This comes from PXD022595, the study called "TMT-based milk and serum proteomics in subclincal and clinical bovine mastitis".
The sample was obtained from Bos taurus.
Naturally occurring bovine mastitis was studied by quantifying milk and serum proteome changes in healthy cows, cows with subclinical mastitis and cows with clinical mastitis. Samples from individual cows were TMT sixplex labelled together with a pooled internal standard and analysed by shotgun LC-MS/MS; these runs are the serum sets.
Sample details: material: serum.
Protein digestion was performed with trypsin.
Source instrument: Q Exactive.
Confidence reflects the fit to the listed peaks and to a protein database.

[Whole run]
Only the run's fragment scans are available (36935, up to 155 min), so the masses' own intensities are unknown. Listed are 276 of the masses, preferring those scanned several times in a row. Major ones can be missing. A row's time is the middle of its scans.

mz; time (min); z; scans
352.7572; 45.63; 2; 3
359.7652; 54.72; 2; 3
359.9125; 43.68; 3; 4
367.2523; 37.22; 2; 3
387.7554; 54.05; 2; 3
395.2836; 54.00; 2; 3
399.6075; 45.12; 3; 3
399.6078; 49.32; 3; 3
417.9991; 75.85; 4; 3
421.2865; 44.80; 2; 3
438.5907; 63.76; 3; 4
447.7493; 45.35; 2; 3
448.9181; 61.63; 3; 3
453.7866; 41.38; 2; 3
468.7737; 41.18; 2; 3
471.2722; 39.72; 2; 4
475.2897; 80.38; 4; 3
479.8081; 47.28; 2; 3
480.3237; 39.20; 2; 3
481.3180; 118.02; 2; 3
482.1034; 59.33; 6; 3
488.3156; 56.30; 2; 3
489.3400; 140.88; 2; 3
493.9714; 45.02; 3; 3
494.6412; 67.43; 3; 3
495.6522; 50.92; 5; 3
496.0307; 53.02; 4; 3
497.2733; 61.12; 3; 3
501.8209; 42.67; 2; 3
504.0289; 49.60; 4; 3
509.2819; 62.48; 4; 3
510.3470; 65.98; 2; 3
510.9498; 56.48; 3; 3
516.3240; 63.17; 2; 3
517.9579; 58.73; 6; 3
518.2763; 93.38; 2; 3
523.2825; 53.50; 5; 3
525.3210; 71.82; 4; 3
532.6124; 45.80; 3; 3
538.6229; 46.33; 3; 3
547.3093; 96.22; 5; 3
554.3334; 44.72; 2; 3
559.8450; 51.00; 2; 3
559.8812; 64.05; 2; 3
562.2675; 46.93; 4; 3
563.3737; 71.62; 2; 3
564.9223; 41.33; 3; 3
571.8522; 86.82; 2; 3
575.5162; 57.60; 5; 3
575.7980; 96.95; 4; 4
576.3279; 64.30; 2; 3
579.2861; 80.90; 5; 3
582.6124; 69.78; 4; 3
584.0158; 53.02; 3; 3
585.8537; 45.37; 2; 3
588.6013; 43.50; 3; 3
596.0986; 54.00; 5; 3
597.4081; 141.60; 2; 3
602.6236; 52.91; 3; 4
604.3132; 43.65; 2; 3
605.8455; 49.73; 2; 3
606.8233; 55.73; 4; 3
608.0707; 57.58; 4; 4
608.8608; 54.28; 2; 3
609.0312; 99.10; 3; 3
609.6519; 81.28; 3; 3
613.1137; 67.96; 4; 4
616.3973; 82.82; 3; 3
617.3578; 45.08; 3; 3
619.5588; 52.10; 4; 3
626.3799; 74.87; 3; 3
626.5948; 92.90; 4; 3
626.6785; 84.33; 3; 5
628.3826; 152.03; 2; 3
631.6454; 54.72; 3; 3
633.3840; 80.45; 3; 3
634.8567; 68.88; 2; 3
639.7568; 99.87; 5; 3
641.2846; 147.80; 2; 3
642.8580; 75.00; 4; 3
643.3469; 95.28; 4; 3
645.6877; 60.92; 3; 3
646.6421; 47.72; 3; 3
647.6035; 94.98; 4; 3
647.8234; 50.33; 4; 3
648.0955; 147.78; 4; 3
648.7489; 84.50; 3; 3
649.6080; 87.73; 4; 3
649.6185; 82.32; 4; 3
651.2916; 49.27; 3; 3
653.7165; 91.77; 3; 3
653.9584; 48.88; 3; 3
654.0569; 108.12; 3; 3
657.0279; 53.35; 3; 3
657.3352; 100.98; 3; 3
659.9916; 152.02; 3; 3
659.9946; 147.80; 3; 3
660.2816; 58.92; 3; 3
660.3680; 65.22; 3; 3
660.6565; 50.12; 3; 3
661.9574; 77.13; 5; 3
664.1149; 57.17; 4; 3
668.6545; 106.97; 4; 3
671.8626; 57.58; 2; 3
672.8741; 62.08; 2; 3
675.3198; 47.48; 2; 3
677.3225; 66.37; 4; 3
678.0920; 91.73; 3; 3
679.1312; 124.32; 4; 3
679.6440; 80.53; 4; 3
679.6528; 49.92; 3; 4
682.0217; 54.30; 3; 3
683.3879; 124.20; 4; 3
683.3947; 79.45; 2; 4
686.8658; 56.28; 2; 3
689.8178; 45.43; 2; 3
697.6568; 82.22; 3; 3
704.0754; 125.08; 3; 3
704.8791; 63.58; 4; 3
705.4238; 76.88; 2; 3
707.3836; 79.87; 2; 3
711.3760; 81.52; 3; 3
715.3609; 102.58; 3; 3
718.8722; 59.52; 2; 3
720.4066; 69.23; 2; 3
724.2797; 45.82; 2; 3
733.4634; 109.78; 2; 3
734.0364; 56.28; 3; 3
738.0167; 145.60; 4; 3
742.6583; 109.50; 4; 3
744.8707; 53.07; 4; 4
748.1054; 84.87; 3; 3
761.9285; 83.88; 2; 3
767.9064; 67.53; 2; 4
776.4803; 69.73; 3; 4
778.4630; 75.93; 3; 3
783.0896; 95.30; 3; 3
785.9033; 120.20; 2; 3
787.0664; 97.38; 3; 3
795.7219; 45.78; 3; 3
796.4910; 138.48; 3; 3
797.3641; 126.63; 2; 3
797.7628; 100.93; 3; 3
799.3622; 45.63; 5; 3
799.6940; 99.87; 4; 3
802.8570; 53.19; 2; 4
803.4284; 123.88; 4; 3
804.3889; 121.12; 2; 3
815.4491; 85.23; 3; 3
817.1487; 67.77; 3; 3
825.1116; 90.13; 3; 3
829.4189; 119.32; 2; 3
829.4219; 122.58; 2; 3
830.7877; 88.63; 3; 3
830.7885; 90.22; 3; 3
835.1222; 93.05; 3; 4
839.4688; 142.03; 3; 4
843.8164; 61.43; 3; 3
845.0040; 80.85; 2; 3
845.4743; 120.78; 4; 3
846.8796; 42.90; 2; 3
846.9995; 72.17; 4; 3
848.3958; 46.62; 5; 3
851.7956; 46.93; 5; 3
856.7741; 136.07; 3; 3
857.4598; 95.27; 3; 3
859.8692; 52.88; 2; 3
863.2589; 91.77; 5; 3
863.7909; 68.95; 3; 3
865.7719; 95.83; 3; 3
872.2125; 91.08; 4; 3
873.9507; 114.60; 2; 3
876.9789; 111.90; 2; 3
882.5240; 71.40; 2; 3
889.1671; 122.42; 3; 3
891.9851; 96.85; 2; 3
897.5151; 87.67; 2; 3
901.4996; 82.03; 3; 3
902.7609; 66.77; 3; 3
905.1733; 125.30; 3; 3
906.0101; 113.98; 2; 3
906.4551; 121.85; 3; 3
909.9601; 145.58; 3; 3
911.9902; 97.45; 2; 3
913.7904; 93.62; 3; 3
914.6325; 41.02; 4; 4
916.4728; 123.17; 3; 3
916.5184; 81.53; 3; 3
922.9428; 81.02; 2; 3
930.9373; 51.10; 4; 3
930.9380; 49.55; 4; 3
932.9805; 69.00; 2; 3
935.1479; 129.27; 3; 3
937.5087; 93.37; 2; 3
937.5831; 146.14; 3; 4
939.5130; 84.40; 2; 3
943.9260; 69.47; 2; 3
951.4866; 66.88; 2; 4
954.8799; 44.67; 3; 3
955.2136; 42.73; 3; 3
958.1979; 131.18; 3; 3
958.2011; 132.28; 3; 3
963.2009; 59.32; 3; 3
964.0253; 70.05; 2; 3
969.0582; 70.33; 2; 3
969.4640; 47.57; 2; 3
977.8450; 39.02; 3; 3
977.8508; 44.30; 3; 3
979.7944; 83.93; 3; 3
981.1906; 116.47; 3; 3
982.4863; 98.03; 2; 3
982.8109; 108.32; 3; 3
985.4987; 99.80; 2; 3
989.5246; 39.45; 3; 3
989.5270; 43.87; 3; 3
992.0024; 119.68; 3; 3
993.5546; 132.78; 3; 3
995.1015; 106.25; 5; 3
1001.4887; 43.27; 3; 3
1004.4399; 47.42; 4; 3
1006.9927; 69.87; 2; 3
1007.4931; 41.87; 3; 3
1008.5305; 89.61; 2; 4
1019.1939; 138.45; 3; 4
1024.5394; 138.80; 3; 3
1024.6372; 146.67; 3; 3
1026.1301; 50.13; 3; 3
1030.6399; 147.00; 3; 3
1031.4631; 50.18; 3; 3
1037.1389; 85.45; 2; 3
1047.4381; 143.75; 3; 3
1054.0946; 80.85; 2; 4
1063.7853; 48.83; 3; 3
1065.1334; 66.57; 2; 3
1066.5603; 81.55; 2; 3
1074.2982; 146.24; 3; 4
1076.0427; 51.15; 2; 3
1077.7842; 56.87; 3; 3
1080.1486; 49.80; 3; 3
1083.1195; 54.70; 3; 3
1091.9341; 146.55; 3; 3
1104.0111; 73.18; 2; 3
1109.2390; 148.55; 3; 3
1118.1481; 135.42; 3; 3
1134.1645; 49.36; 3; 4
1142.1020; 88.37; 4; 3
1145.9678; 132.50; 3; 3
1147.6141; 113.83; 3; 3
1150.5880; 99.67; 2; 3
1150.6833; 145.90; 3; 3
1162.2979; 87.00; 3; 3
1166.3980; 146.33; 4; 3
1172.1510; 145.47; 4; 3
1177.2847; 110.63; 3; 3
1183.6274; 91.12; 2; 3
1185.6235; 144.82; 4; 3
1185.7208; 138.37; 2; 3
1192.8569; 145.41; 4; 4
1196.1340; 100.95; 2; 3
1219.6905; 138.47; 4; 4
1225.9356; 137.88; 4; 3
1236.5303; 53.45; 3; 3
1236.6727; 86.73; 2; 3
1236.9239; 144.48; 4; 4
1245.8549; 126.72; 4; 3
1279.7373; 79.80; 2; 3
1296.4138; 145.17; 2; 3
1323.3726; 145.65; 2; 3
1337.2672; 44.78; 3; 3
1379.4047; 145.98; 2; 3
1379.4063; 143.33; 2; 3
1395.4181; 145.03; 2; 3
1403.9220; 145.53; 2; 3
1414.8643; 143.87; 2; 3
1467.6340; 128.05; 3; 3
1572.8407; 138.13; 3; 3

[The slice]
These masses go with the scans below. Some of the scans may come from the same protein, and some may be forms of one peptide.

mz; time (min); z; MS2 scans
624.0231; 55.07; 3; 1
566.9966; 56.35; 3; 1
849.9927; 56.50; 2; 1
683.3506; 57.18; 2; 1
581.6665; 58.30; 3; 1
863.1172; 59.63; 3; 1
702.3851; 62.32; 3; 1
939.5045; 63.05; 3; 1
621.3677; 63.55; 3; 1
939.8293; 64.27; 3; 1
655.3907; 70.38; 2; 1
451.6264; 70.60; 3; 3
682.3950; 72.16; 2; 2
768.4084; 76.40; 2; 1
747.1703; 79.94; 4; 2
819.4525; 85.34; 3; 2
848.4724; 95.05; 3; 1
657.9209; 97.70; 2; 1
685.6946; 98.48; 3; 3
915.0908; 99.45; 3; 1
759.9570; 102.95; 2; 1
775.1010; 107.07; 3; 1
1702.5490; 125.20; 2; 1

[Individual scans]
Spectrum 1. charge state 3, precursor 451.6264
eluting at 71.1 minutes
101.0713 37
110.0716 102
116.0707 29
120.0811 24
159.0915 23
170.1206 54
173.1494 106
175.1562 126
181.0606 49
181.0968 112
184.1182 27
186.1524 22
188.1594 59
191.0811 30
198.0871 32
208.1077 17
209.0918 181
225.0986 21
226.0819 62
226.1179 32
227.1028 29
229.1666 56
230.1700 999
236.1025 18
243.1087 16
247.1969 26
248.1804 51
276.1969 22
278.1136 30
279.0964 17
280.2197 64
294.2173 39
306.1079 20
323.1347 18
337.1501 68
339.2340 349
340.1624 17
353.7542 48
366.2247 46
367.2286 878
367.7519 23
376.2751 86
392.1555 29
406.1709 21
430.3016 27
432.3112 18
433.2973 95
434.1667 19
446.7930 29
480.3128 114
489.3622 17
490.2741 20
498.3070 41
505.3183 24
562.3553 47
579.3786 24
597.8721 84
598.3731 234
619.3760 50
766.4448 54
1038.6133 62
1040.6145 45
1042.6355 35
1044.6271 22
Interpreted peaks: y1 +K(+229.16) = 376.2751; b1 +(+229.16)-H = 367.2286; b1^2 = 184.1182; b2 +L = 480.3128; a1 = 339.2340; imm. H = 110.0716; tag ion = 230.1700
Sequence: (+229.16)-HLPELRK(+229.16) with an M+2 precursor - 35%
From: Dynein axonemal heavy chain 8 (DNAH8, E1B9R5), if the peptide is right

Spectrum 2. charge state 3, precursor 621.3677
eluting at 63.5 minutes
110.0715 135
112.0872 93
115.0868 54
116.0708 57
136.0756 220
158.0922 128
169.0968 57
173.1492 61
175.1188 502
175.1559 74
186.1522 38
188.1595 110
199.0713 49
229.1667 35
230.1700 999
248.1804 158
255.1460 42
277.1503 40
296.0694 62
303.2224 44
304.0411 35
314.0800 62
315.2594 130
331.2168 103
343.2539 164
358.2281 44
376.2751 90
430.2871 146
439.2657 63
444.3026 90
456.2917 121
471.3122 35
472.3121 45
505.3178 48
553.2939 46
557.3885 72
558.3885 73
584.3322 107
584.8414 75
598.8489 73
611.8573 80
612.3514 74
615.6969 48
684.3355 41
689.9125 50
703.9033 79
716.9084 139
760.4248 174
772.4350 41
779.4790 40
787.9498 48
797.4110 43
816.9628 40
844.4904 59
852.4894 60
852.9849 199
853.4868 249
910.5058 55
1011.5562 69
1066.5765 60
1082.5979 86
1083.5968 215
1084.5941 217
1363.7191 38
Interpreted peaks: y1 +R = 175.1188; y4 +PAL = 456.2917; y11^2 = 716.9084; y12^2 +S = 760.4248; b1 +(+229.16)-I = 343.2539; b2 +S = 430.2871; b6 = 772.4350; b9^2 +YNK(+229.16) = 703.9033; b11^2 +PA = 787.9498; b12^2 +L = 844.4904; y1-NH3 = 158.0922; y4-NH3 = 439.2657; a1 = 315.2594; prec-NH3^3 = 615.6969; imm. R-NH3 = 112.0872; imm. Y = 136.0756; tag ion = 230.1700
Sequence: (+229.16)-ISPTGSYNK(+229.16)PALR - 99%
From: Coagulation factor V (F5, Q28107)

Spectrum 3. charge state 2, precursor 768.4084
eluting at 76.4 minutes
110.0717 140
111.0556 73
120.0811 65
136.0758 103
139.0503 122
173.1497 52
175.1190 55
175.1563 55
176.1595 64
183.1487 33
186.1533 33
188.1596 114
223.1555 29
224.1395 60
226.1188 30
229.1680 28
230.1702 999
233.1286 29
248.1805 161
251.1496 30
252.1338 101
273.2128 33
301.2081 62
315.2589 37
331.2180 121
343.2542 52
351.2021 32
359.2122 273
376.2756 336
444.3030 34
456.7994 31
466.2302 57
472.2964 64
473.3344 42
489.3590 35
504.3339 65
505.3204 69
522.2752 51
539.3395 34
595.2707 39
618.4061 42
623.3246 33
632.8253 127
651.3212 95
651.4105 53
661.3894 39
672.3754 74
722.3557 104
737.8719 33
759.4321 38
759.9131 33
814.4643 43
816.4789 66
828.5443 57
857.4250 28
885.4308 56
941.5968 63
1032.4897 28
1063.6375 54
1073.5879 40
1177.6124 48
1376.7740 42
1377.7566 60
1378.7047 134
Interpreted peaks: y1 +K(+229.16) = 376.2756; y2 +Q = 504.3339; y3 +F = 651.4105; y4 +Y = 814.4643; y7 +YEA = 1177.6124; b1 +(+229.16)-E = 359.2122; b2 +Y = 522.2752; b3 +E = 651.3212; b4 +A = 722.3557; b6 +YF = 1032.4897; a1 = 331.2180; a3 = 623.3246; imm. F = 120.0811; imm. Y = 136.0758; tag ion = 230.1702
Sequence: (+229.16)-EYEAYFQK(+229.16) - 99%
From: Coagulation factor V (F5, Q28107)

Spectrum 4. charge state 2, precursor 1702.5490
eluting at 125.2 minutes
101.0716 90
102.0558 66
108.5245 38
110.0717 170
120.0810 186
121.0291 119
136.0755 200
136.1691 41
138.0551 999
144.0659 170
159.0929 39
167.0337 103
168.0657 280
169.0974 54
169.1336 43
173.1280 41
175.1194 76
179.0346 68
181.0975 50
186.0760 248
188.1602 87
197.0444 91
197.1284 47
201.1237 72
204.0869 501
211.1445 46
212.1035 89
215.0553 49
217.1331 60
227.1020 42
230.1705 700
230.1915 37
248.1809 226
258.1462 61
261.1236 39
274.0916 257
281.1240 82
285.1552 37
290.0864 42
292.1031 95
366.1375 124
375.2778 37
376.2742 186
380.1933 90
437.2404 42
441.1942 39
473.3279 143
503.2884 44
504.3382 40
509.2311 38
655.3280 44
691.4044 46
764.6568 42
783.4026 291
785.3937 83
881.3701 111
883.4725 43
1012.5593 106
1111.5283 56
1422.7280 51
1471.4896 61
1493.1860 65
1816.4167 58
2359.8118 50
Interpreted peaks: nothing assigned
Sequence: no peptide assigned

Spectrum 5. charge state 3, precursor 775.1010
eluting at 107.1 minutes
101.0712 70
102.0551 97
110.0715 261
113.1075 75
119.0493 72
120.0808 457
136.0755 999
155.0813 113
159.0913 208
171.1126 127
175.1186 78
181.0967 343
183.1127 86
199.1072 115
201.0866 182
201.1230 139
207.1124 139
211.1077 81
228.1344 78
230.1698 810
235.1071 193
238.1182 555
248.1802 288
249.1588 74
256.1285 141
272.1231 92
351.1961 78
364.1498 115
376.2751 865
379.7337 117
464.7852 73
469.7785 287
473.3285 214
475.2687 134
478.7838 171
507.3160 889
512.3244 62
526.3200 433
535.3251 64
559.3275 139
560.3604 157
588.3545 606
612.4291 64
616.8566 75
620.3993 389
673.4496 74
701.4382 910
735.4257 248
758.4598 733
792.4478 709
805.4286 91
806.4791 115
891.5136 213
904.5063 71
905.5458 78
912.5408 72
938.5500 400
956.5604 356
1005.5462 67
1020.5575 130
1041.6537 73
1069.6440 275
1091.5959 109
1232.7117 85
Interpreted peaks: y1 +K(+229.16) = 376.2751; y2 +M = 507.3160; y3 +I = 620.3993; y4 +D = 735.4257; y5 +G = 792.4478; y6 +V = 891.5136; y7 +E = 1020.5575; y8 +A = 1091.5959; b3 +(+229.16)-TSG = 475.2687; b4 +L = 588.3545; b5 +L = 701.4382; b6 +G = 758.4598; b8 +PT = 956.5604; b9 +L = 1069.6440; b10 +Y = 1232.7117; b8-H2O = 938.5500; a4 = 560.3604; a9 = 1041.6537; internal GP = 155.0813; internal GL = 171.1126; internal PT-H2O = 181.0967; internal PT = 199.1072; internal AE = 201.0866; internal YA-CO = 207.1124; internal YA = 235.1071; internal GPT-H2O = 238.1182; internal GPT = 256.1285; internal VGD = 272.1231; internal YAE = 364.1498; imm. E = 102.0551; imm. Y = 136.0755; tag ion = 230.1698
Sequence: (+229.16)-TSGLLGPTLYAEVGDIMK(+229.16) - 99%
From: Coagulation factor V (F5, Q28107)

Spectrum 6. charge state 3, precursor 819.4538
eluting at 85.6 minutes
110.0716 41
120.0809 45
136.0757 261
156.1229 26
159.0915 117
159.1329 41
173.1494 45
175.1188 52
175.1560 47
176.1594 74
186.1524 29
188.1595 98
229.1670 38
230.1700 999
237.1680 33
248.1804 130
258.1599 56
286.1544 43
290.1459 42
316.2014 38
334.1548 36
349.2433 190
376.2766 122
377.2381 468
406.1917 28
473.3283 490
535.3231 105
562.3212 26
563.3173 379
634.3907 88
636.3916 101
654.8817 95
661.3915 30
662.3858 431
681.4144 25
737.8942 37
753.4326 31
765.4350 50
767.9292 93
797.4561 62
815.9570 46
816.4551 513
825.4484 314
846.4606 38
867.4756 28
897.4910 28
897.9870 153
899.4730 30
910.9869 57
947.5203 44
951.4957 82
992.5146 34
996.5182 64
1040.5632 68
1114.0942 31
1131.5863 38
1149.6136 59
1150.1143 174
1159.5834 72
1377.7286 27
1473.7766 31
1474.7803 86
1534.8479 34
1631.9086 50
Interpreted peaks: y1 +K(+229.16) = 376.2766; y2 +P = 473.3283; y2^2 = 237.1680; y3 +Y = 636.3916; y4 +E = 765.4350; y6 +GE = 951.4957; y7^2 +K(+229.16) = 654.8817; y9 +PE = 1534.8479; y9^2 = 767.9292; y10 +P = 1631.9086; y10^2 = 816.4551; y11^2 +Y = 897.9870; y12^2 +V = 947.5203; y13^2 +W = 1040.5632; b1 +(+229.16)-F = 377.2381; b2 +W = 563.3173; b3 +V = 662.3858; b4 +Y = 825.4484; b8^2 = 753.4326; b10^2 +GE = 846.4606; b11^2 +E = 910.9869; b12^2 +Y = 992.5146; a1 = 349.2433; a2 = 535.3231; a3 = 634.3907; a4 = 797.4561; internal WV-CO = 258.1599; internal WV = 286.1544; internal PPEK(+229.16) = 681.4144; internal PPEK(+229.16)GE = 867.4756; internal PEK(+229.16)GEE = 899.4730; imm. F = 120.0809; imm. Y = 136.0757; imm. W = 159.0915; tag ion = 230.1700
Sequence: (+229.16)-FWVYPPEK(+229.16)GEEYPK(+229.16) - 99%
From: Hemopexin (HPX, Q3SZV7)

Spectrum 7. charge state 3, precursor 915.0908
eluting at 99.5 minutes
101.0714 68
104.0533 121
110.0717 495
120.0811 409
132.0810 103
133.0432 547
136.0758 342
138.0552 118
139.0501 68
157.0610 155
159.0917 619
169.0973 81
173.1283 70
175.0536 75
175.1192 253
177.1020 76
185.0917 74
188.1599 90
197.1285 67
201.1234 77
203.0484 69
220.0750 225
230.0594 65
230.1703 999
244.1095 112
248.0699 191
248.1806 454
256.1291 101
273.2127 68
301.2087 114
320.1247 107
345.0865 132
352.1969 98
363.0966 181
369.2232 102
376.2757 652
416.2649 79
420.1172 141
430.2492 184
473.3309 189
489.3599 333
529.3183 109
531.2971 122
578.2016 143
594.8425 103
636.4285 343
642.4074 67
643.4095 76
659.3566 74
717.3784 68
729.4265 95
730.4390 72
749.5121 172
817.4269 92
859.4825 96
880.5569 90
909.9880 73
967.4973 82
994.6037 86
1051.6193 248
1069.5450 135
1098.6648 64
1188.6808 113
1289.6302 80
Interpreted peaks: y1 +K(+229.16) = 376.2757; y2 +L = 489.3599; y3 +F = 636.4285; y4 +L = 749.5121; y5 +M = 880.5569; y6 +N = 994.6037; y7 +G = 1051.6193; y8 +H = 1188.6808; y8^2 = 594.8425; y9^2 +E = 659.3566; y14^2 = 909.9880; y15^2 +D = 967.4973; y17^2 +GF = 1069.5450; b2 +C(+57.02)S = 248.0699; b3 +D = 363.0966; b4 +G = 420.1172; b2-H2O = 230.0594; b3-H2O = 345.0865; a1 = 133.0432; a2 = 220.0750; internal GW = 244.1095; internal GFD = 320.1247; imm. M = 104.0533; imm. H = 110.0717; imm. F = 120.0811; imm. W = 159.0917; tag ion = 230.1703
Sequence: C(+57.02)SDGWGFDATTLDEHGNMLFLK(+229.16) - 99%
From: Hemopexin (HPX, Q3SZV7)

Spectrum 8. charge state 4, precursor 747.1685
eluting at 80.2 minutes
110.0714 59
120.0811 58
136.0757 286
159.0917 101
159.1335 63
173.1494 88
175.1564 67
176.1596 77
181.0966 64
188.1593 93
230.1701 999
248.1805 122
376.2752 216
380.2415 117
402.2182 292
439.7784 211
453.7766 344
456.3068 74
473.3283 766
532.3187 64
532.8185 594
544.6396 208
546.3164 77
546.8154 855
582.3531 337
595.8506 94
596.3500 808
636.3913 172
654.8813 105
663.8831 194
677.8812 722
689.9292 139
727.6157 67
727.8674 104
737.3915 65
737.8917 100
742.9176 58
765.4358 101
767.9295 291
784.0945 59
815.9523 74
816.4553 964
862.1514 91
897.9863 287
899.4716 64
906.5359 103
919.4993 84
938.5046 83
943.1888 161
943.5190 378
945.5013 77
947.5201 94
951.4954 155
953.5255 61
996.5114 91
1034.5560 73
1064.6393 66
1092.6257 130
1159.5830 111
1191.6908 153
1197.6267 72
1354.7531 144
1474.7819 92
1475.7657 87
Relative to scan 6, the neutral mass is about 529.31 Da heavier. The peaks in common include that scan's y3, y4, y6, y7^2, y9^2, y10^2, y11^2 and y12^2. Moved by the same mass: scan 6's b1 to 906.5359 (b4 here), b2 to 1092.6257 (b5 here), b3 to 1191.6908 (b6 here), b4 to 1354.7531 (b7 here).
Interpreted peaks: y1 +K(+229.16) = 376.2752; y2 +P = 473.3283; y3 +Y = 636.3913; y4 +E = 765.4358; y6 +GE = 951.4954; y7^2 +K(+229.16) = 654.8813; y9^2 +PE = 767.9295; y10^2 +P = 816.4553; y10^3 = 544.6396; y11^2 +Y = 897.9863; y12^2 +V = 947.5201; y15^3 +K(+229.16)FW = 862.1514; b2 +(+229.16)-GD = 402.2182; b3^2 +K(+229.16) = 380.2415; b4 +F = 906.5359; b4^2 = 453.7766; b5 +W = 1092.6257; b5^2 = 546.8154; b6 +V = 1191.6908; b6^2 = 596.3500; b7 +Y = 1354.7531; b7^2 = 677.8812; b14^3 = 784.0945; prec-NH3^4 = 742.9176; internal PEK(+229.16)GEE = 899.4716; imm. F = 120.0811; imm. Y = 136.0757; imm. W = 159.0917; tag ion = 230.1701
Sequence: (+229.16)-GDK(+229.16)FWVYPPEK(+229.16)GEEYPK(+229.16) - 99%
From: Hemopexin (HPX, Q3SZV7)

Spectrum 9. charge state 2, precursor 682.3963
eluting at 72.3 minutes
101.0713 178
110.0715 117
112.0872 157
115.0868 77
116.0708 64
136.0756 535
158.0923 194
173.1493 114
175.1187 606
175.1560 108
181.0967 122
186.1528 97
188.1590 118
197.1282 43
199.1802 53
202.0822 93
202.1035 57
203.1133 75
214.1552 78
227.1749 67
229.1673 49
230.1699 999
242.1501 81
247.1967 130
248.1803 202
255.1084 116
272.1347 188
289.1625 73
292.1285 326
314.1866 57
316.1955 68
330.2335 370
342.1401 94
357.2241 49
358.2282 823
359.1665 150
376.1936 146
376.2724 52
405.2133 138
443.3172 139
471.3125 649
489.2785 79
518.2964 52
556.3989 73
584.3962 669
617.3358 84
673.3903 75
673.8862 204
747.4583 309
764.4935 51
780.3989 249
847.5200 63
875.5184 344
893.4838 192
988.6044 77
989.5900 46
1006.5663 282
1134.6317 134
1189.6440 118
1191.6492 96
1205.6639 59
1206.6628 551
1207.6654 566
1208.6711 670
Interpreted peaks: nothing assigned
Sequence: no confident match

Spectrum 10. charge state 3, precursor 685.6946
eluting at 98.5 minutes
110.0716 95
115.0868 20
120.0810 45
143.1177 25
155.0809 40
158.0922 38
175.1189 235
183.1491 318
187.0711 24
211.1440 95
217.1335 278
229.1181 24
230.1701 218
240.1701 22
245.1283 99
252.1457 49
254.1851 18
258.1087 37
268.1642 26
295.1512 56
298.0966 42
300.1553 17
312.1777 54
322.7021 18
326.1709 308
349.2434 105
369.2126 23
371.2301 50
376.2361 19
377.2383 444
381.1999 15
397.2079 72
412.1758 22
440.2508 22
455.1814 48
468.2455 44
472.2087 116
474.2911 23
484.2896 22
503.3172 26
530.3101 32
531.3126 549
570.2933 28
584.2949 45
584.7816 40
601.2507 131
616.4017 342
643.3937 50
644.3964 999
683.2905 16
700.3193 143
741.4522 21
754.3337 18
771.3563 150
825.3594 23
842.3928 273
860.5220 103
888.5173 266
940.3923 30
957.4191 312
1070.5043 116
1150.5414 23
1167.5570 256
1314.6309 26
Interpreted peaks: y1 +R = 175.1189; y2 +H = 312.1777; y3 +C(+57.02) = 472.2087; y4 +E = 601.2507; y5 +V = 700.3193; y6 +A = 771.3563; y7 +A = 842.3928; y8 +D = 957.4191; y9 +L = 1070.5043; y10 +P = 1167.5570; y11 +F = 1314.6309; b1 +(+229.16)-F = 377.2383; b2 +P = 474.2911; b3 +G = 531.3126; b4 +I = 644.3964; b5 +P = 741.4522; b6 +F = 888.5173; y1-NH3 = 158.0922; y2-NH3 = 295.1512; y3-NH3 = 455.1814; y5-NH3 = 683.2905; y6-NH3 = 754.3337; y7-NH3 = 825.3594; y8-NH3 = 940.3923; a1 = 349.2434; a3 = 503.3172; a4 = 616.4017; a6 = 860.5220; internal PG = 155.0809; internal IP-CO = 183.1491; internal DA = 187.0711; internal IP = 211.1440; internal PF-CO = 217.1335; internal LD = 229.1181; internal PF = 245.1283; internal DAA = 258.1087; internal PGI = 268.1642; internal C(+57.02)H = 298.0966; internal LDA = 300.1553; internal PLD = 326.1709; internal PLDA = 397.2079; internal PLDAA = 468.2455; internal PFPLD = 570.2933; imm. H = 110.0716; imm. F = 120.0810; tag ion = 230.1701
Sequence: (+229.16)-FPGIPFPLDAAVEC(+57.02)HR - 99%
From: Hemopexin (HPX, Q3SZV7)

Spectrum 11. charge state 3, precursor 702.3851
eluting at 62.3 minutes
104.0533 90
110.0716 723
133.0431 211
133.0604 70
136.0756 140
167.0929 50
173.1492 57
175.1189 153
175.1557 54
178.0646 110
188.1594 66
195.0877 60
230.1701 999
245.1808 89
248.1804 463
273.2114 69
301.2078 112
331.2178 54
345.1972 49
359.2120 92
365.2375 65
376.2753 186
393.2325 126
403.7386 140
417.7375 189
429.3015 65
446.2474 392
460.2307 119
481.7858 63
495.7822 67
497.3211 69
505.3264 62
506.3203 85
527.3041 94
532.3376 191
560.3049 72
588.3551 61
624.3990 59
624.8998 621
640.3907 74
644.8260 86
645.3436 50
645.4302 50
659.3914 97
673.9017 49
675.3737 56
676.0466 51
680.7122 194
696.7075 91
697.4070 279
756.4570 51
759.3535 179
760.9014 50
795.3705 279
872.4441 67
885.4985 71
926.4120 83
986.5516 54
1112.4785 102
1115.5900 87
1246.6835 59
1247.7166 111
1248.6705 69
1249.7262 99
Interpreted peaks: y3 +K(+229.16)PD = 588.3551; y4 +A = 659.3914; y8 = 986.5516; y9 +E = 1115.5900; b1 +(+229.16)-A = 301.2078; b3 +PE = 527.3041; b4 +L = 640.3907; b5 +G = 697.4070; b6^2 +H = 417.7375; b7^2 +G = 446.2474; b8^2 +V = 495.7822; b9^2 +E = 560.3049; a1 = 273.2114; prec-NH3^3 = 696.7075; imm. H = 110.0716; tag ion = 230.1701
Sequence: (+229.16)-APELGHGVEGGNVAK(+229.16)PD - 99%
From: Hemopexin (HPX, Q3SZV7)

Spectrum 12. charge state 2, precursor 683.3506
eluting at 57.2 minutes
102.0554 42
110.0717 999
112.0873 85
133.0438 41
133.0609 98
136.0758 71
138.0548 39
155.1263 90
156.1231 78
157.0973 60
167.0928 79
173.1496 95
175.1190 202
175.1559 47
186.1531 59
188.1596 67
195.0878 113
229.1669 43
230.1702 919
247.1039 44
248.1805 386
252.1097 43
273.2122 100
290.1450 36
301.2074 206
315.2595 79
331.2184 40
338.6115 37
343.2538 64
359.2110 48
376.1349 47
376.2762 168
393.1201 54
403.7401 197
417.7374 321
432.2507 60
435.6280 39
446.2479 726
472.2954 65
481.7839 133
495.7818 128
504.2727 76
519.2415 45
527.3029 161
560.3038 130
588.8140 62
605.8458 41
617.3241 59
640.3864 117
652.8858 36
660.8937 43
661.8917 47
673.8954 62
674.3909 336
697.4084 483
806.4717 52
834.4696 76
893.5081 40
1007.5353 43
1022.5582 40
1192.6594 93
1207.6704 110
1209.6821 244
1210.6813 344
Against scan 11, this peptide measures about 739.45 Da lighter. The peaks in common include that scan's b1, b3, b4, b5, b6^2, b7^2, b8^2 and b9^2. Moved by the same mass: that scan's y8 to 247.1039 (y3 here).
Interpreted peaks: y1 +N = 133.0609; y3 +GG = 247.1039; b1 +(+229.16)-A = 301.2074; b3 +PE = 527.3029; b4 +L = 640.3864; b5 +G = 697.4084; b6 +H = 834.4696; b6^2 = 417.7374; b7^2 +G = 446.2479; b8^2 +V = 495.7818; b9^2 +E = 560.3038; b10^2 +G = 588.8140; b11^2 +G = 617.3241; a1 = 273.2122; a6 = 806.4717; internal GV = 157.0973; internal GH-CO = 167.0928; internal GH = 195.0878; internal GHG = 252.1097; imm. E = 102.0554; imm. H = 110.0717; tag ion = 230.1702
Sequence: (+229.16)-APELGHGVEGGN - 99%
From: Hemopexin (HPX, Q3SZV7)

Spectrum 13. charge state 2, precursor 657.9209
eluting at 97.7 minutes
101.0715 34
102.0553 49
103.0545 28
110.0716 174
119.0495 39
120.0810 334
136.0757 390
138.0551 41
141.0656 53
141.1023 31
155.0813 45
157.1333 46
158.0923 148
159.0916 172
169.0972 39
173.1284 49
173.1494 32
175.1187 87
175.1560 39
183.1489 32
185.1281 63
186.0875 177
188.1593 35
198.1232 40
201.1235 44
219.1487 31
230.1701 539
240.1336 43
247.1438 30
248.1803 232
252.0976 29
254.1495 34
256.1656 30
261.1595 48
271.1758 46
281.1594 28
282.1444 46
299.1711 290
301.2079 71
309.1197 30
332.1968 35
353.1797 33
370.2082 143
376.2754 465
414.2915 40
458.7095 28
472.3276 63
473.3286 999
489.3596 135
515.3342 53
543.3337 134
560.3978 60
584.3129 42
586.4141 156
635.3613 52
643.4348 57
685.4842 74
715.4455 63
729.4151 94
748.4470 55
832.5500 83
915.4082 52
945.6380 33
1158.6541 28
Interpreted peaks: y1 +K(+229.16) = 376.2754; y2 +P = 473.3286; y3 +L = 586.4141; y4 +V = 685.4842; y5 +F = 832.5500; y6 +L = 945.6380; b2 +NA = 186.0875; b3 +L = 299.1711; b4 +A = 370.2082; b3-H2O = 281.1594; b3-NH3 = 282.1444; b4-NH3 = 353.1797; a2 = 158.0923; a3 = 271.1758; internal AL-CO = 157.1333; internal AL = 185.1281; internal FV-CO = 219.1487; internal FV = 247.1438; internal ALA = 256.1656; internal LF = 261.1595; internal ALF = 332.1968; imm. F = 120.0810; tag ion = 230.1701
Sequence: NALALFVLPK(+229.16) - 99%
From: Thyroxine-binding globulin (SERPINA7, Q9TT36)

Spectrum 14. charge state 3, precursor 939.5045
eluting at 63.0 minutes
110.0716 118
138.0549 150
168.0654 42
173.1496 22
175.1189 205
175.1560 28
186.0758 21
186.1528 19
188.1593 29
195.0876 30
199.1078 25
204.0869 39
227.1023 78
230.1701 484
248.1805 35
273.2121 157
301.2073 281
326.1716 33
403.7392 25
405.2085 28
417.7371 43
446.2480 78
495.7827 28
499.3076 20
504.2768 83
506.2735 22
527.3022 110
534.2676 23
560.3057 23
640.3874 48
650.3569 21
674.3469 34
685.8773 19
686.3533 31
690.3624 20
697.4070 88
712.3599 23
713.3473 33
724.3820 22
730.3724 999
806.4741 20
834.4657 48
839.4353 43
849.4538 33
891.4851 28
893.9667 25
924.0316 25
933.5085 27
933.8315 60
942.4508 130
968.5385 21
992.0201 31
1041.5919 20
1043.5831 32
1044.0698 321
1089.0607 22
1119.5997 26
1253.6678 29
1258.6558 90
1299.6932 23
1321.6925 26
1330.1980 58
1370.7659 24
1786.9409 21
Relative to scan 11, the neutral mass is about 711.36 Da heavier. Recurring here: scan 11's b1, b3, b4, b5, b6^2, b7^2, b8^2 and b9^2.
Interpreted peaks: y1 +R = 175.1189; y3 +TE = 405.2085; y4 +V = 504.2768; y6 +PE = 730.3724; y8 +PD = 942.4508; y9^2 +K(+229.16) = 650.3569; y10^2 +A = 685.8773; y14^2 = 849.4538; y17^2 +GVE = 992.0201; y19^2 +GH = 1089.0607; y22^2 +PEL = 1258.6558; y22^3 = 839.4353; b1 +(+229.16)-A = 301.2073; b3 +PE = 527.3022; b4 +L = 640.3874; b5 +G = 697.4070; b6 +H = 834.4657; b6^2 = 417.7371; b7 +G = 891.4851; b7^2 = 446.2480; b8^2 +V = 495.7827; b9 +E = 1119.5997; b9^2 = 560.3057; b12^2 +GGN = 674.3469; b17^2 = 1044.0698; b22^2 = 1321.6925; y6-H2O = 712.3599; y6-NH3 = 713.3473; a1 = 273.2121; a3 = 499.3076; a6 = 806.4741; prec-NH3^3 = 933.8315; internal GH = 195.0876; internal PE-CO = 199.1078; internal PE = 227.1023; internal PEV = 326.1716; internal PELGH = 534.2676; imm. H = 110.0716; tag ion = 230.1701
Sequence: (+229.16)-APELGHGVEGGNVAK(+229.16)PDPEVTER - 99%
From: Hemopexin (HPX, Q3SZV7)

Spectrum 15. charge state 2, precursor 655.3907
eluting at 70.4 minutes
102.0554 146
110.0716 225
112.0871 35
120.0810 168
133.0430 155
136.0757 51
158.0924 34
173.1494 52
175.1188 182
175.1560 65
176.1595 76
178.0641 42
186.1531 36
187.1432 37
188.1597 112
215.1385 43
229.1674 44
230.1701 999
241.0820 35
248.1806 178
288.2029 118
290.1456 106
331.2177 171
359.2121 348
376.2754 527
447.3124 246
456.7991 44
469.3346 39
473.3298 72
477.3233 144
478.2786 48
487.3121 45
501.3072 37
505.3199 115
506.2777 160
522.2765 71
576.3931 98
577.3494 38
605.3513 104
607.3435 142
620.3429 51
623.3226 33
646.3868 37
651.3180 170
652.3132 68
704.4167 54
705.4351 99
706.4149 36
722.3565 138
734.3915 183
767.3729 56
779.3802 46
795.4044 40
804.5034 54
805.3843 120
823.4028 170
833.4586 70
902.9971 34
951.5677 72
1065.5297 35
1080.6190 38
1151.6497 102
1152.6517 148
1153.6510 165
Interpreted peaks: y1 +K(+229.16) = 376.2754; y2 +T = 477.3233; y3 +V = 576.3931; y4 +E = 705.4351; y5 +V = 804.5034; b2 +(+229.16)-FE = 506.2777; b3 +V = 605.3513; b4 +E = 734.3915; b5 +V = 833.4586; a3 = 577.3494; prec-H2O^2 = 646.3868; imm. E = 102.0554; imm. F = 120.0810; tag ion = 230.1701
Sequence: (+229.16)-FEVEVTK(+229.16) - 85%; else (+229.16)-EFVEVTK(+229.16) - 10%
From: Dynein axonemal heavy chain 8 (DNAH8, E1B9R5)
Looks chimeric with: (+229.16)-EYEATLEEC(+57.02)C(+57.02)AK(+229.16) (3+, m/z 654.32): y2 = 447.3124; b2 = 522.2765; y3 = 607.3435; b3 = 651.3180; b4 = 722.3565; y4 = 767.3729; b5 = 823.4028; b7 = 1065.5297

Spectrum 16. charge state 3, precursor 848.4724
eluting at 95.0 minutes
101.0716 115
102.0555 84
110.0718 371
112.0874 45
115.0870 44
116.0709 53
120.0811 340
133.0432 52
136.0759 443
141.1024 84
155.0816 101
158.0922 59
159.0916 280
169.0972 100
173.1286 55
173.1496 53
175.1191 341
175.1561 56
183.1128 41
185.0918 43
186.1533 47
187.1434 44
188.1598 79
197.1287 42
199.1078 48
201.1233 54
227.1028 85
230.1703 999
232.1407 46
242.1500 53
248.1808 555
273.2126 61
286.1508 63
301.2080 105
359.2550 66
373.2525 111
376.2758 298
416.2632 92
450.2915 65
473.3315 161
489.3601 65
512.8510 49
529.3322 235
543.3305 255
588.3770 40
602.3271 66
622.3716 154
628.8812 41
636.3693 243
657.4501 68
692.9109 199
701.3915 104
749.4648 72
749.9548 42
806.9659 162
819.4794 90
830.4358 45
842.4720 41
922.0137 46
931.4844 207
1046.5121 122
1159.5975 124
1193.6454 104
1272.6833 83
Interpreted peaks: y1 +R = 175.1191; y3 +IQ = 416.2632; y5 +GE = 602.3271; y6 +V = 701.3915; y7 +E = 830.4358; y8 +T = 931.4844; y9 +D = 1046.5121; y10 +L = 1159.5975; y11 +L = 1272.6833; b1 +(+229.16)-A = 301.2080; b3^2 +SK(+229.16) = 373.2525; b5^2 +PG = 450.2915; b6^2 +W = 543.3305; b7^2 +W = 636.3693; b8^2 +L = 692.9109; b10^2 +LD = 806.9659; b12^2 +TE = 922.0137; y1-NH3 = 158.0922; y2-NH3 = 286.1508; a1 = 273.2126; prec-H2O^3 = 842.4720; imm. Q = 101.0716; imm. E = 102.0555; imm. R-NH3 = 112.0874; imm. W = 159.0916; tag ion = 230.1703
Sequence: (+229.16)-ASK(+229.16)PGWWLLDTEVGEIQR - 99%
From: Coagulation factor V (F5, Q28107)

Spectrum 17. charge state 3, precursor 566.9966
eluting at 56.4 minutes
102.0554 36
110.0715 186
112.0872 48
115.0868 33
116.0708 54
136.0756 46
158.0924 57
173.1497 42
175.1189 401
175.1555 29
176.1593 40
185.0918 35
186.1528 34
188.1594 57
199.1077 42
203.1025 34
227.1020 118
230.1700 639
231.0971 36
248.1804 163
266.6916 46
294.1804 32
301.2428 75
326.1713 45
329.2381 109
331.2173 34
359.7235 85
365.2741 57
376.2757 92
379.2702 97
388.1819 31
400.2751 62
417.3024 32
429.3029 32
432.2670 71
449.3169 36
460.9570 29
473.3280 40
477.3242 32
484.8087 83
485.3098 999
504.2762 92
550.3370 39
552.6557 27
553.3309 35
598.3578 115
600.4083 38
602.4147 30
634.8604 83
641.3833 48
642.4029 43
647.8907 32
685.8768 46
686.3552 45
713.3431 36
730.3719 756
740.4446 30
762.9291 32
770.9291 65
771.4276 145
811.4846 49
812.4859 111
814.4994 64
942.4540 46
Relative to scan 14, this peptide measures about 1117.52 Da lighter. Shared peaks include that scan's y1, y4, y6, y8 and y10^2. Shifted by that mass, divided by the ion's charge: scan 14's b17^2 to 485.3098 (b5^2 here), b22^2 to 762.9291 (b10^2 here).
Interpreted peaks: y1 +R = 175.1189; y4 +VTE = 504.2762; y6 +PE = 730.3719; y8 +PD = 942.4540; y10^2 +AK(+229.16) = 685.8768; b1 +(+229.16)-V = 329.2381; b2 +A = 400.2751; b3^2 +K(+229.16) = 379.2702; b5^2 +PD = 485.3098; b7^2 +PE = 598.3578; b8^2 +V = 647.8907; b10^2 +TE = 762.9291; y1-NH3 = 158.0924; y3-NH3 = 388.1819; y6-NH3 = 713.3431; a1 = 301.2428; internal PE-CO = 199.1077; internal TE-CO = 203.1025; internal PE = 227.1020; internal TE = 231.0971; internal PEV = 326.1713; internal AK(+229.16) = 429.3029; internal AK(+229.16)PD = 641.3833; imm. E = 102.0554; imm. R-NH3 = 112.0872; tag ion = 230.1700
Sequence: (+229.16)-VAK(+229.16)PDPEVTER - 99%
From: Hemopexin (HPX, Q3SZV7)

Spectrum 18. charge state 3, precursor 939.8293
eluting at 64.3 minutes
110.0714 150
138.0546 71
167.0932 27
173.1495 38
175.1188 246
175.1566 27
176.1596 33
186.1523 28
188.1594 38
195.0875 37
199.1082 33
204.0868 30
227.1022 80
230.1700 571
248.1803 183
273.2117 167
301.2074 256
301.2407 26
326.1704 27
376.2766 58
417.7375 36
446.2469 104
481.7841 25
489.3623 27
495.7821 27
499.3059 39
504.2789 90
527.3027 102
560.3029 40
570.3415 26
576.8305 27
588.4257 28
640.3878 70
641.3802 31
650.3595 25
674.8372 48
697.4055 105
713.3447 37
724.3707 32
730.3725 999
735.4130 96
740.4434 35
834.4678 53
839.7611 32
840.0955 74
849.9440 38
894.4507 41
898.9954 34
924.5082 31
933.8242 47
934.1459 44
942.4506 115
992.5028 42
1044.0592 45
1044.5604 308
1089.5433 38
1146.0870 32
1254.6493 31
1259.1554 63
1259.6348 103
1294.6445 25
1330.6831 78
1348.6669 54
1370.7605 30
Compared with scan 14, the neutral mass is about 0.97 Da heavier. The peaks in common include scan 14's b7^2, b8^2, b9^2, y1, y4, y6, y8 and y9^2. Moved by the same mass, divided by the ion's charge: scan 14's b12^2 to 674.8372, b17^2 to 1044.5604, y14^2 to 849.9440, y17^2 to 992.5028, y19^2 to 1089.5433.
Interpreted peaks: y1 +R = 175.1188; y4 +VTE = 504.2789; y6 +PE = 730.3725; y8 +PD = 942.4506; y9^2 +K(+229.16) = 650.3595; y10 +A = 1370.7605; y11^2 +V = 735.4130; y14^2 +GGN(+0.98) = 849.9440; y17^2 +GVE = 992.5028; y19^2 +GH = 1089.5433; y20^2 +L = 1146.0870; y22^3 +PE = 839.7611; b1 +(+229.16)-A = 301.2074; b3 +PE = 527.3027; b4 +L = 640.3878; b5 +G = 697.4055; b6 +H = 834.4678; b6^2 = 417.7375; b7^2 +G = 446.2469; b8^2 +V = 495.7821; b9^2 +E = 560.3029; b12 +GGN(+0.98) = 1348.6669; b12^2 = 674.8372; b13^2 +V = 724.3707; b17^2 = 1044.5604; y6-NH3 = 713.3447; a1 = 273.2117; a3 = 499.3059; prec-H2O^3 = 933.8242; prec-NH3^3 = 934.1459; internal GH-CO = 167.0932; internal GH = 195.0875; internal PE-CO = 199.1082; internal PE = 227.1022; internal PEV = 326.1704; internal K(+229.16)PD = 570.3415; internal AK(+229.16)PD = 641.3802; imm. H = 110.0714; tag ion = 230.1700; y22^3 M+1 = 840.0955
Sequence: (+229.16)-APELGHGVEGGN(+0.98)VAK(+229.16)PDPEVTER - 98%
From: Hemopexin (HPX, Q3SZV7)

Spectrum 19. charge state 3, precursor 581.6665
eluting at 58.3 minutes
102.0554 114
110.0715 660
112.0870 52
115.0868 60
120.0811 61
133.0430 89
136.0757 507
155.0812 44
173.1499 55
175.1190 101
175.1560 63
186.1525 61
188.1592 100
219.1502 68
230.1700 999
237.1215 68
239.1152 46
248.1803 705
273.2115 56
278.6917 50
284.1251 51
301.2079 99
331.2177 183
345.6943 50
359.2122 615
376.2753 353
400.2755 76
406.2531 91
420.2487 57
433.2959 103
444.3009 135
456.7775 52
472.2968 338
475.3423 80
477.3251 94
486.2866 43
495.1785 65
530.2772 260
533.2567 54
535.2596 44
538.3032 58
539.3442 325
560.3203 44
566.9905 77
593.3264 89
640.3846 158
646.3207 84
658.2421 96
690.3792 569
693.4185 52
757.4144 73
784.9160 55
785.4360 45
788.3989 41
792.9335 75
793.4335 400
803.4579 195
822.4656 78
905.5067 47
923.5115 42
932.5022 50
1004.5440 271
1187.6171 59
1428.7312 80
Interpreted peaks: y1 +K(+229.16) = 376.2753; y2 +Y = 539.3442; y3 +T = 640.3846; y4 +Y = 803.4579; y8 = 1187.6171; b1 +(+229.16)-A = 301.2079; b2 +V = 400.2755; b3^2 +R = 278.6917; b6^2 +PGE = 420.2487; y4-H2O = 785.4360; b5-NH3 = 693.4185; b6-NH3 = 822.4656; b7-NH3 = 923.5115; a1 = 273.2115; internal PGE = 284.1251; imm. E = 102.0554; imm. R-NH3 = 112.0870; imm. Y = 136.0757; tag ion = 230.1700
Sequence: (+229.16)-AVRPGETYTYK(+229.16) - 99%
From: Coagulation factor V (F5, Q28107)

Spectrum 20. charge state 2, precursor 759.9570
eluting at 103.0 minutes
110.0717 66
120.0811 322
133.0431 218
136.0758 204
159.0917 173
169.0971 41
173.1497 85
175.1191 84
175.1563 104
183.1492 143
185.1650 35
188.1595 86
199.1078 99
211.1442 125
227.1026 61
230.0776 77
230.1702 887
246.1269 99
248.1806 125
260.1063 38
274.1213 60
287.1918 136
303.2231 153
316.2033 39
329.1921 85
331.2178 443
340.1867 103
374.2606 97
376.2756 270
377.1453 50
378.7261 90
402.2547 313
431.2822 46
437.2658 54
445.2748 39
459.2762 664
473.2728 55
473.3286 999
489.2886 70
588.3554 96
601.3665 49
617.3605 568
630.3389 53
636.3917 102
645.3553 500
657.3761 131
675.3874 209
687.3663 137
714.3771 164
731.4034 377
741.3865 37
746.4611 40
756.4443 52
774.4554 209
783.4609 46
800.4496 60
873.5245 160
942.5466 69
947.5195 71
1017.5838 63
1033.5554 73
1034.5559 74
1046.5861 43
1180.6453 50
Interpreted peaks: y1 +K(+229.16) = 376.2756; y2 +P = 473.3286; b1 +(+229.16)-G = 287.1918; b2 +W = 473.2728; b4 +VD = 687.3663; b5 +L = 800.4496; b6 +F = 947.5195; b7 +V = 1046.5861; a2 = 445.2748; imm. F = 120.0811; imm. W = 159.0917; tag ion = 230.1702
Sequence: (+229.16)-GWVDLFVPK(+229.16) - 99%
From: Thyroxine-binding globulin (SERPINA7, Q9TT36)

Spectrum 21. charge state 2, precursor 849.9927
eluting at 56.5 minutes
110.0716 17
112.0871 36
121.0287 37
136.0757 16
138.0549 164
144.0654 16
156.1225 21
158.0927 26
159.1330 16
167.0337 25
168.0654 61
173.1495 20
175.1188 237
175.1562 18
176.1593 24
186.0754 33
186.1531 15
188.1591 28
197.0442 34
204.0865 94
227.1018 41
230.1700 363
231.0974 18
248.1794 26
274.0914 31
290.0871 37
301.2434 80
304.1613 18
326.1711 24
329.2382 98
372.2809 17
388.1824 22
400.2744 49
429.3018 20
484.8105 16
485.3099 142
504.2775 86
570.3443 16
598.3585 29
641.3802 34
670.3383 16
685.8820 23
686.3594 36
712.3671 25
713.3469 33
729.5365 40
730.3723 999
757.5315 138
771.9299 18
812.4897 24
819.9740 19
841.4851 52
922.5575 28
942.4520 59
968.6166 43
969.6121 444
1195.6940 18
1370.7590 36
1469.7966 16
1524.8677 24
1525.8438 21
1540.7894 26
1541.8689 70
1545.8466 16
Same neutral mass as scan 17, in a different charge state and at about the same time. Shared peaks include that scan's b2, b5^2, b7^2, y1, y4, y6, y8 and y10^2.
Interpreted peaks: y1 +R = 175.1188; y2 +E = 304.1613; y4 +VT = 504.2775; y6 +PE = 730.3723; y8 +PD = 942.4520; y10 +AK(+229.16) = 1370.7590; y10^2 = 685.8820; b1 +(+229.16)-V = 329.2382; b2 +A = 400.2744; b3 +K(+229.16) = 757.5315; b5 +PD = 969.6121; b5^2 = 485.3099; b7^2 +PE = 598.3585; b10 +VTE = 1524.8677; y1-NH3 = 158.0927; y3-NH3 = 388.1824; y6-H2O = 712.3671; y6-NH3 = 713.3469; a1 = 301.2434; a2 = 372.2809; a3 = 729.5365; prec-NH3^2 = 841.4851; internal PE = 227.1018; internal TE = 231.0974; internal PEV = 326.1711; internal AK(+229.16) = 429.3018; internal K(+229.16)PD = 570.3443; internal AK(+229.16)PD = 641.3802; imm. R-NH3 = 112.0871; tag ion = 230.1700
Sequence: (+229.16)-VAK(+229.16)PDPEVTER - 99%
From: Hemopexin (HPX, Q3SZV7)

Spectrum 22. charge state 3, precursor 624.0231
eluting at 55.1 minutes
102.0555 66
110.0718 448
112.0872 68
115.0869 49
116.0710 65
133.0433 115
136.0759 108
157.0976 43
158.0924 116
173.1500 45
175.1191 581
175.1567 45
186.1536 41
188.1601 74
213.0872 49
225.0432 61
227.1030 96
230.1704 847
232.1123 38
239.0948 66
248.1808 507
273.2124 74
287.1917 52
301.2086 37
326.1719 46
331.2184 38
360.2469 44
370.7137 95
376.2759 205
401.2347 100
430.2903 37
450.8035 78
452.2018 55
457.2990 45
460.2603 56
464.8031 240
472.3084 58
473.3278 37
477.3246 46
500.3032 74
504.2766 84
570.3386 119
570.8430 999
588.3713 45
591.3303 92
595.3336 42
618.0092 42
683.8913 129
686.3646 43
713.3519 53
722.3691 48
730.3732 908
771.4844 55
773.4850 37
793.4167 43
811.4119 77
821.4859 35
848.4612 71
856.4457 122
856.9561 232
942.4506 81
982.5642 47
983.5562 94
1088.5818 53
Against scan 21, the neutral mass is about 171.08 Da heavier. Shared peaks include scan 21's y1, y4, y6 and y8. Shifted by that mass, divided by the ion's charge: that scan's b1 to 500.3032 (b3 here), b5^2 to 570.8430 (b7^2 here), b7^2 to 683.8913 (b9^2 here).
Interpreted peaks: y1 +R = 175.1191; y4 +VTE = 504.2766; y6 +PE = 730.3732; y8 +PD = 942.4506; b1 +(+229.16)-G = 287.1917; b2 +N = 401.2347; b3 +V = 500.3032; b5^2 +AK(+229.16) = 464.8031; b7^2 +PD = 570.8430; b9^2 +PE = 683.8913; y1-NH3 = 158.0924; y6-NH3 = 713.3519; a3 = 472.3084; internal PD = 213.0872; internal PE = 227.1030; internal PEV = 326.1719; imm. E = 102.0555; imm. R-NH3 = 112.0872; tag ion = 230.1704
Sequence: (+229.16)-GNVAK(+229.16)PDPEVTER - 90%
From: Hemopexin (HPX, Q3SZV7)

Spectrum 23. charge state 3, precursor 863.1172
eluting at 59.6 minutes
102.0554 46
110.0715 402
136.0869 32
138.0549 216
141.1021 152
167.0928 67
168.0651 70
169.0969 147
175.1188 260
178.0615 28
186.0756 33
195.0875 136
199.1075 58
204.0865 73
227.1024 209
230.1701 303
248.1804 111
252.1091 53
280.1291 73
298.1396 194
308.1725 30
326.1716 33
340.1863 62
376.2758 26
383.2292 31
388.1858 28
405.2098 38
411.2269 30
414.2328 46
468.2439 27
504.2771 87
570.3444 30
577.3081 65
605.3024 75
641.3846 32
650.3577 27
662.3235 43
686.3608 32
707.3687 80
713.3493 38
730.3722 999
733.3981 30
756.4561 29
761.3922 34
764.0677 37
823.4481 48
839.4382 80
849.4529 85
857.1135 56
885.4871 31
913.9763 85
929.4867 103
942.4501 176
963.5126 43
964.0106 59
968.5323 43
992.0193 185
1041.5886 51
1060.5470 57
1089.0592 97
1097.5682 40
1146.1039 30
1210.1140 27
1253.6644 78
Relative to scan 14, this peptide measures about 229.16 Da lighter. Shared peaks include that scan's y4, y6, y8, y9^2, y14^2, y17^2, y19^2 and y22^3. Shifted by that mass: that scan's b3 to 298.1396, b4 to 411.2269, b5 to 468.2439, b6 to 605.3024, b7 to 662.3235.
Interpreted peaks: y1 +R = 175.1188; y3 +TE = 405.2098; y4 +V = 504.2771; y6 +PE = 730.3722; y8 +PD = 942.4501; y9^2 +K(+229.16) = 650.3577; y14^2 = 849.4529; y15^2 +E = 913.9763; y16^2 +V = 963.5126; y17^2 +G = 992.0193; y18^2 +H = 1060.5470; y19^2 +G = 1089.0592; y20^3 +L = 764.0677; y21^2 +E = 1210.1140; y22^3 +P = 839.4382; b2 +AP = 169.0969; b3 +E = 298.1396; b4 +L = 411.2269; b5 +G = 468.2439; b6 +H = 605.3024; b7 +G = 662.3235; b8 +V = 761.3922; b15^2 = 823.4481; b17^2 +PD = 929.4867; y3-NH3 = 388.1858; y6-NH3 = 713.3493; b3-H2O = 280.1291; a2 = 141.1021; a4 = 383.2292; a6 = 577.3081; a8 = 733.3981; prec-H2O^3 = 857.1135; internal GH-CO = 167.0928; internal GH = 195.0875; internal PE-CO = 199.1075; internal PE = 227.1024; internal GHG = 252.1091; internal LGH = 308.1725; internal PEV = 326.1716; internal PEL = 340.1863; internal K(+229.16)PD = 570.3444; internal AK(+229.16)PD = 641.3846; imm. E = 102.0554; imm. H = 110.0715; tag ion = 230.1701; y16^2 M+1 = 964.0106
Sequence: APELGHGVEGGNVAK(+229.16)PDPEVTER - 99%
From: Hemopexin (HPX, Q3SZV7)

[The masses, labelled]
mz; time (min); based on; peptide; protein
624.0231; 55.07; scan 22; (+229.16)-GNVAK(+229.16)PDPEVTER; HPX
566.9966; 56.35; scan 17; (+229.16)-VAK(+229.16)PDPEVTER; HPX
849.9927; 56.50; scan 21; (+229.16)-VAK(+229.16)PDPEVTER; HPX
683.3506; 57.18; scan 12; (+229.16)-APELGHGVEGGN; HPX
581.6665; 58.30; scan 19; (+229.16)-AVRPGETYTYK(+229.16); F5
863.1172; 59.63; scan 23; APELGHGVEGGNVAK(+229.16)PDPEVTER; HPX
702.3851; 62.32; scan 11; (+229.16)-APELGHGVEGGNVAK(+229.16)PD; HPX
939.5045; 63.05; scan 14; (+229.16)-APELGHGVEGGNVAK(+229.16)PDPEVTER; HPX
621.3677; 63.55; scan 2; (+229.16)-ISPTGSYNK(+229.16)PALR; F5
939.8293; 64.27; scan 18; (+229.16)-APELGHGVEGGN(+0.98)VAK(+229.16)PDPEVTER; HPX
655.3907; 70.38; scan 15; (+229.16)-FEVEVTK(+229.16); DNAH8
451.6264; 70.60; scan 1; (+229.16)-HLPELRK(+229.16) with an M+2 precursor (only a guess); DNAH8, if the peptide is right
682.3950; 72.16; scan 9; unassigned; -
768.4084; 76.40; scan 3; (+229.16)-EYEAYFQK(+229.16); F5
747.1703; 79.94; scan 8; (+229.16)-GDK(+229.16)FWVYPPEK(+229.16)GEEYPK(+229.16); HPX
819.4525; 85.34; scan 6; (+229.16)-FWVYPPEK(+229.16)GEEYPK(+229.16); HPX
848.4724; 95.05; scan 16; (+229.16)-ASK(+229.16)PGWWLLDTEVGEIQR; F5
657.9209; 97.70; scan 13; NALALFVLPK(+229.16); SERPINA7
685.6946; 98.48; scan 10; (+229.16)-FPGIPFPLDAAVEC(+57.02)HR; HPX
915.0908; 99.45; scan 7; C(+57.02)SDGWGFDATTLDEHGNMLFLK(+229.16); HPX
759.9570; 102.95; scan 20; (+229.16)-GWVDLFVPK(+229.16); SERPINA7
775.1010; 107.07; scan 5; (+229.16)-TSGLLGPTLYAEVGDIMK(+229.16); F5
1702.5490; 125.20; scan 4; unassigned; -

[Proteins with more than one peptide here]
- Scans 2, 3, 5, 16 and 19: 5 peptides of Coagulation factor V (F5, Q28107). These scans cover residues 68-75, 82-99, 473-483, 1863-1880 and 2030-2042 of its 2211 residues.
- Scans 6, 7, 8, 10, 11, 12, 14, 17, 18, 21, 22 and 23: 9 peptides of Hemopexin (HPX, Q3SZV7). These scans cover residues 29-73, 115-131 and 137-152 of its 459 residues.
- Scans 13 and 20: 2 peptides of Thyroxine-binding globulin (SERPINA7, Q9TT36). These scans cover residues 262-271 and 297-305 of its 411 residues.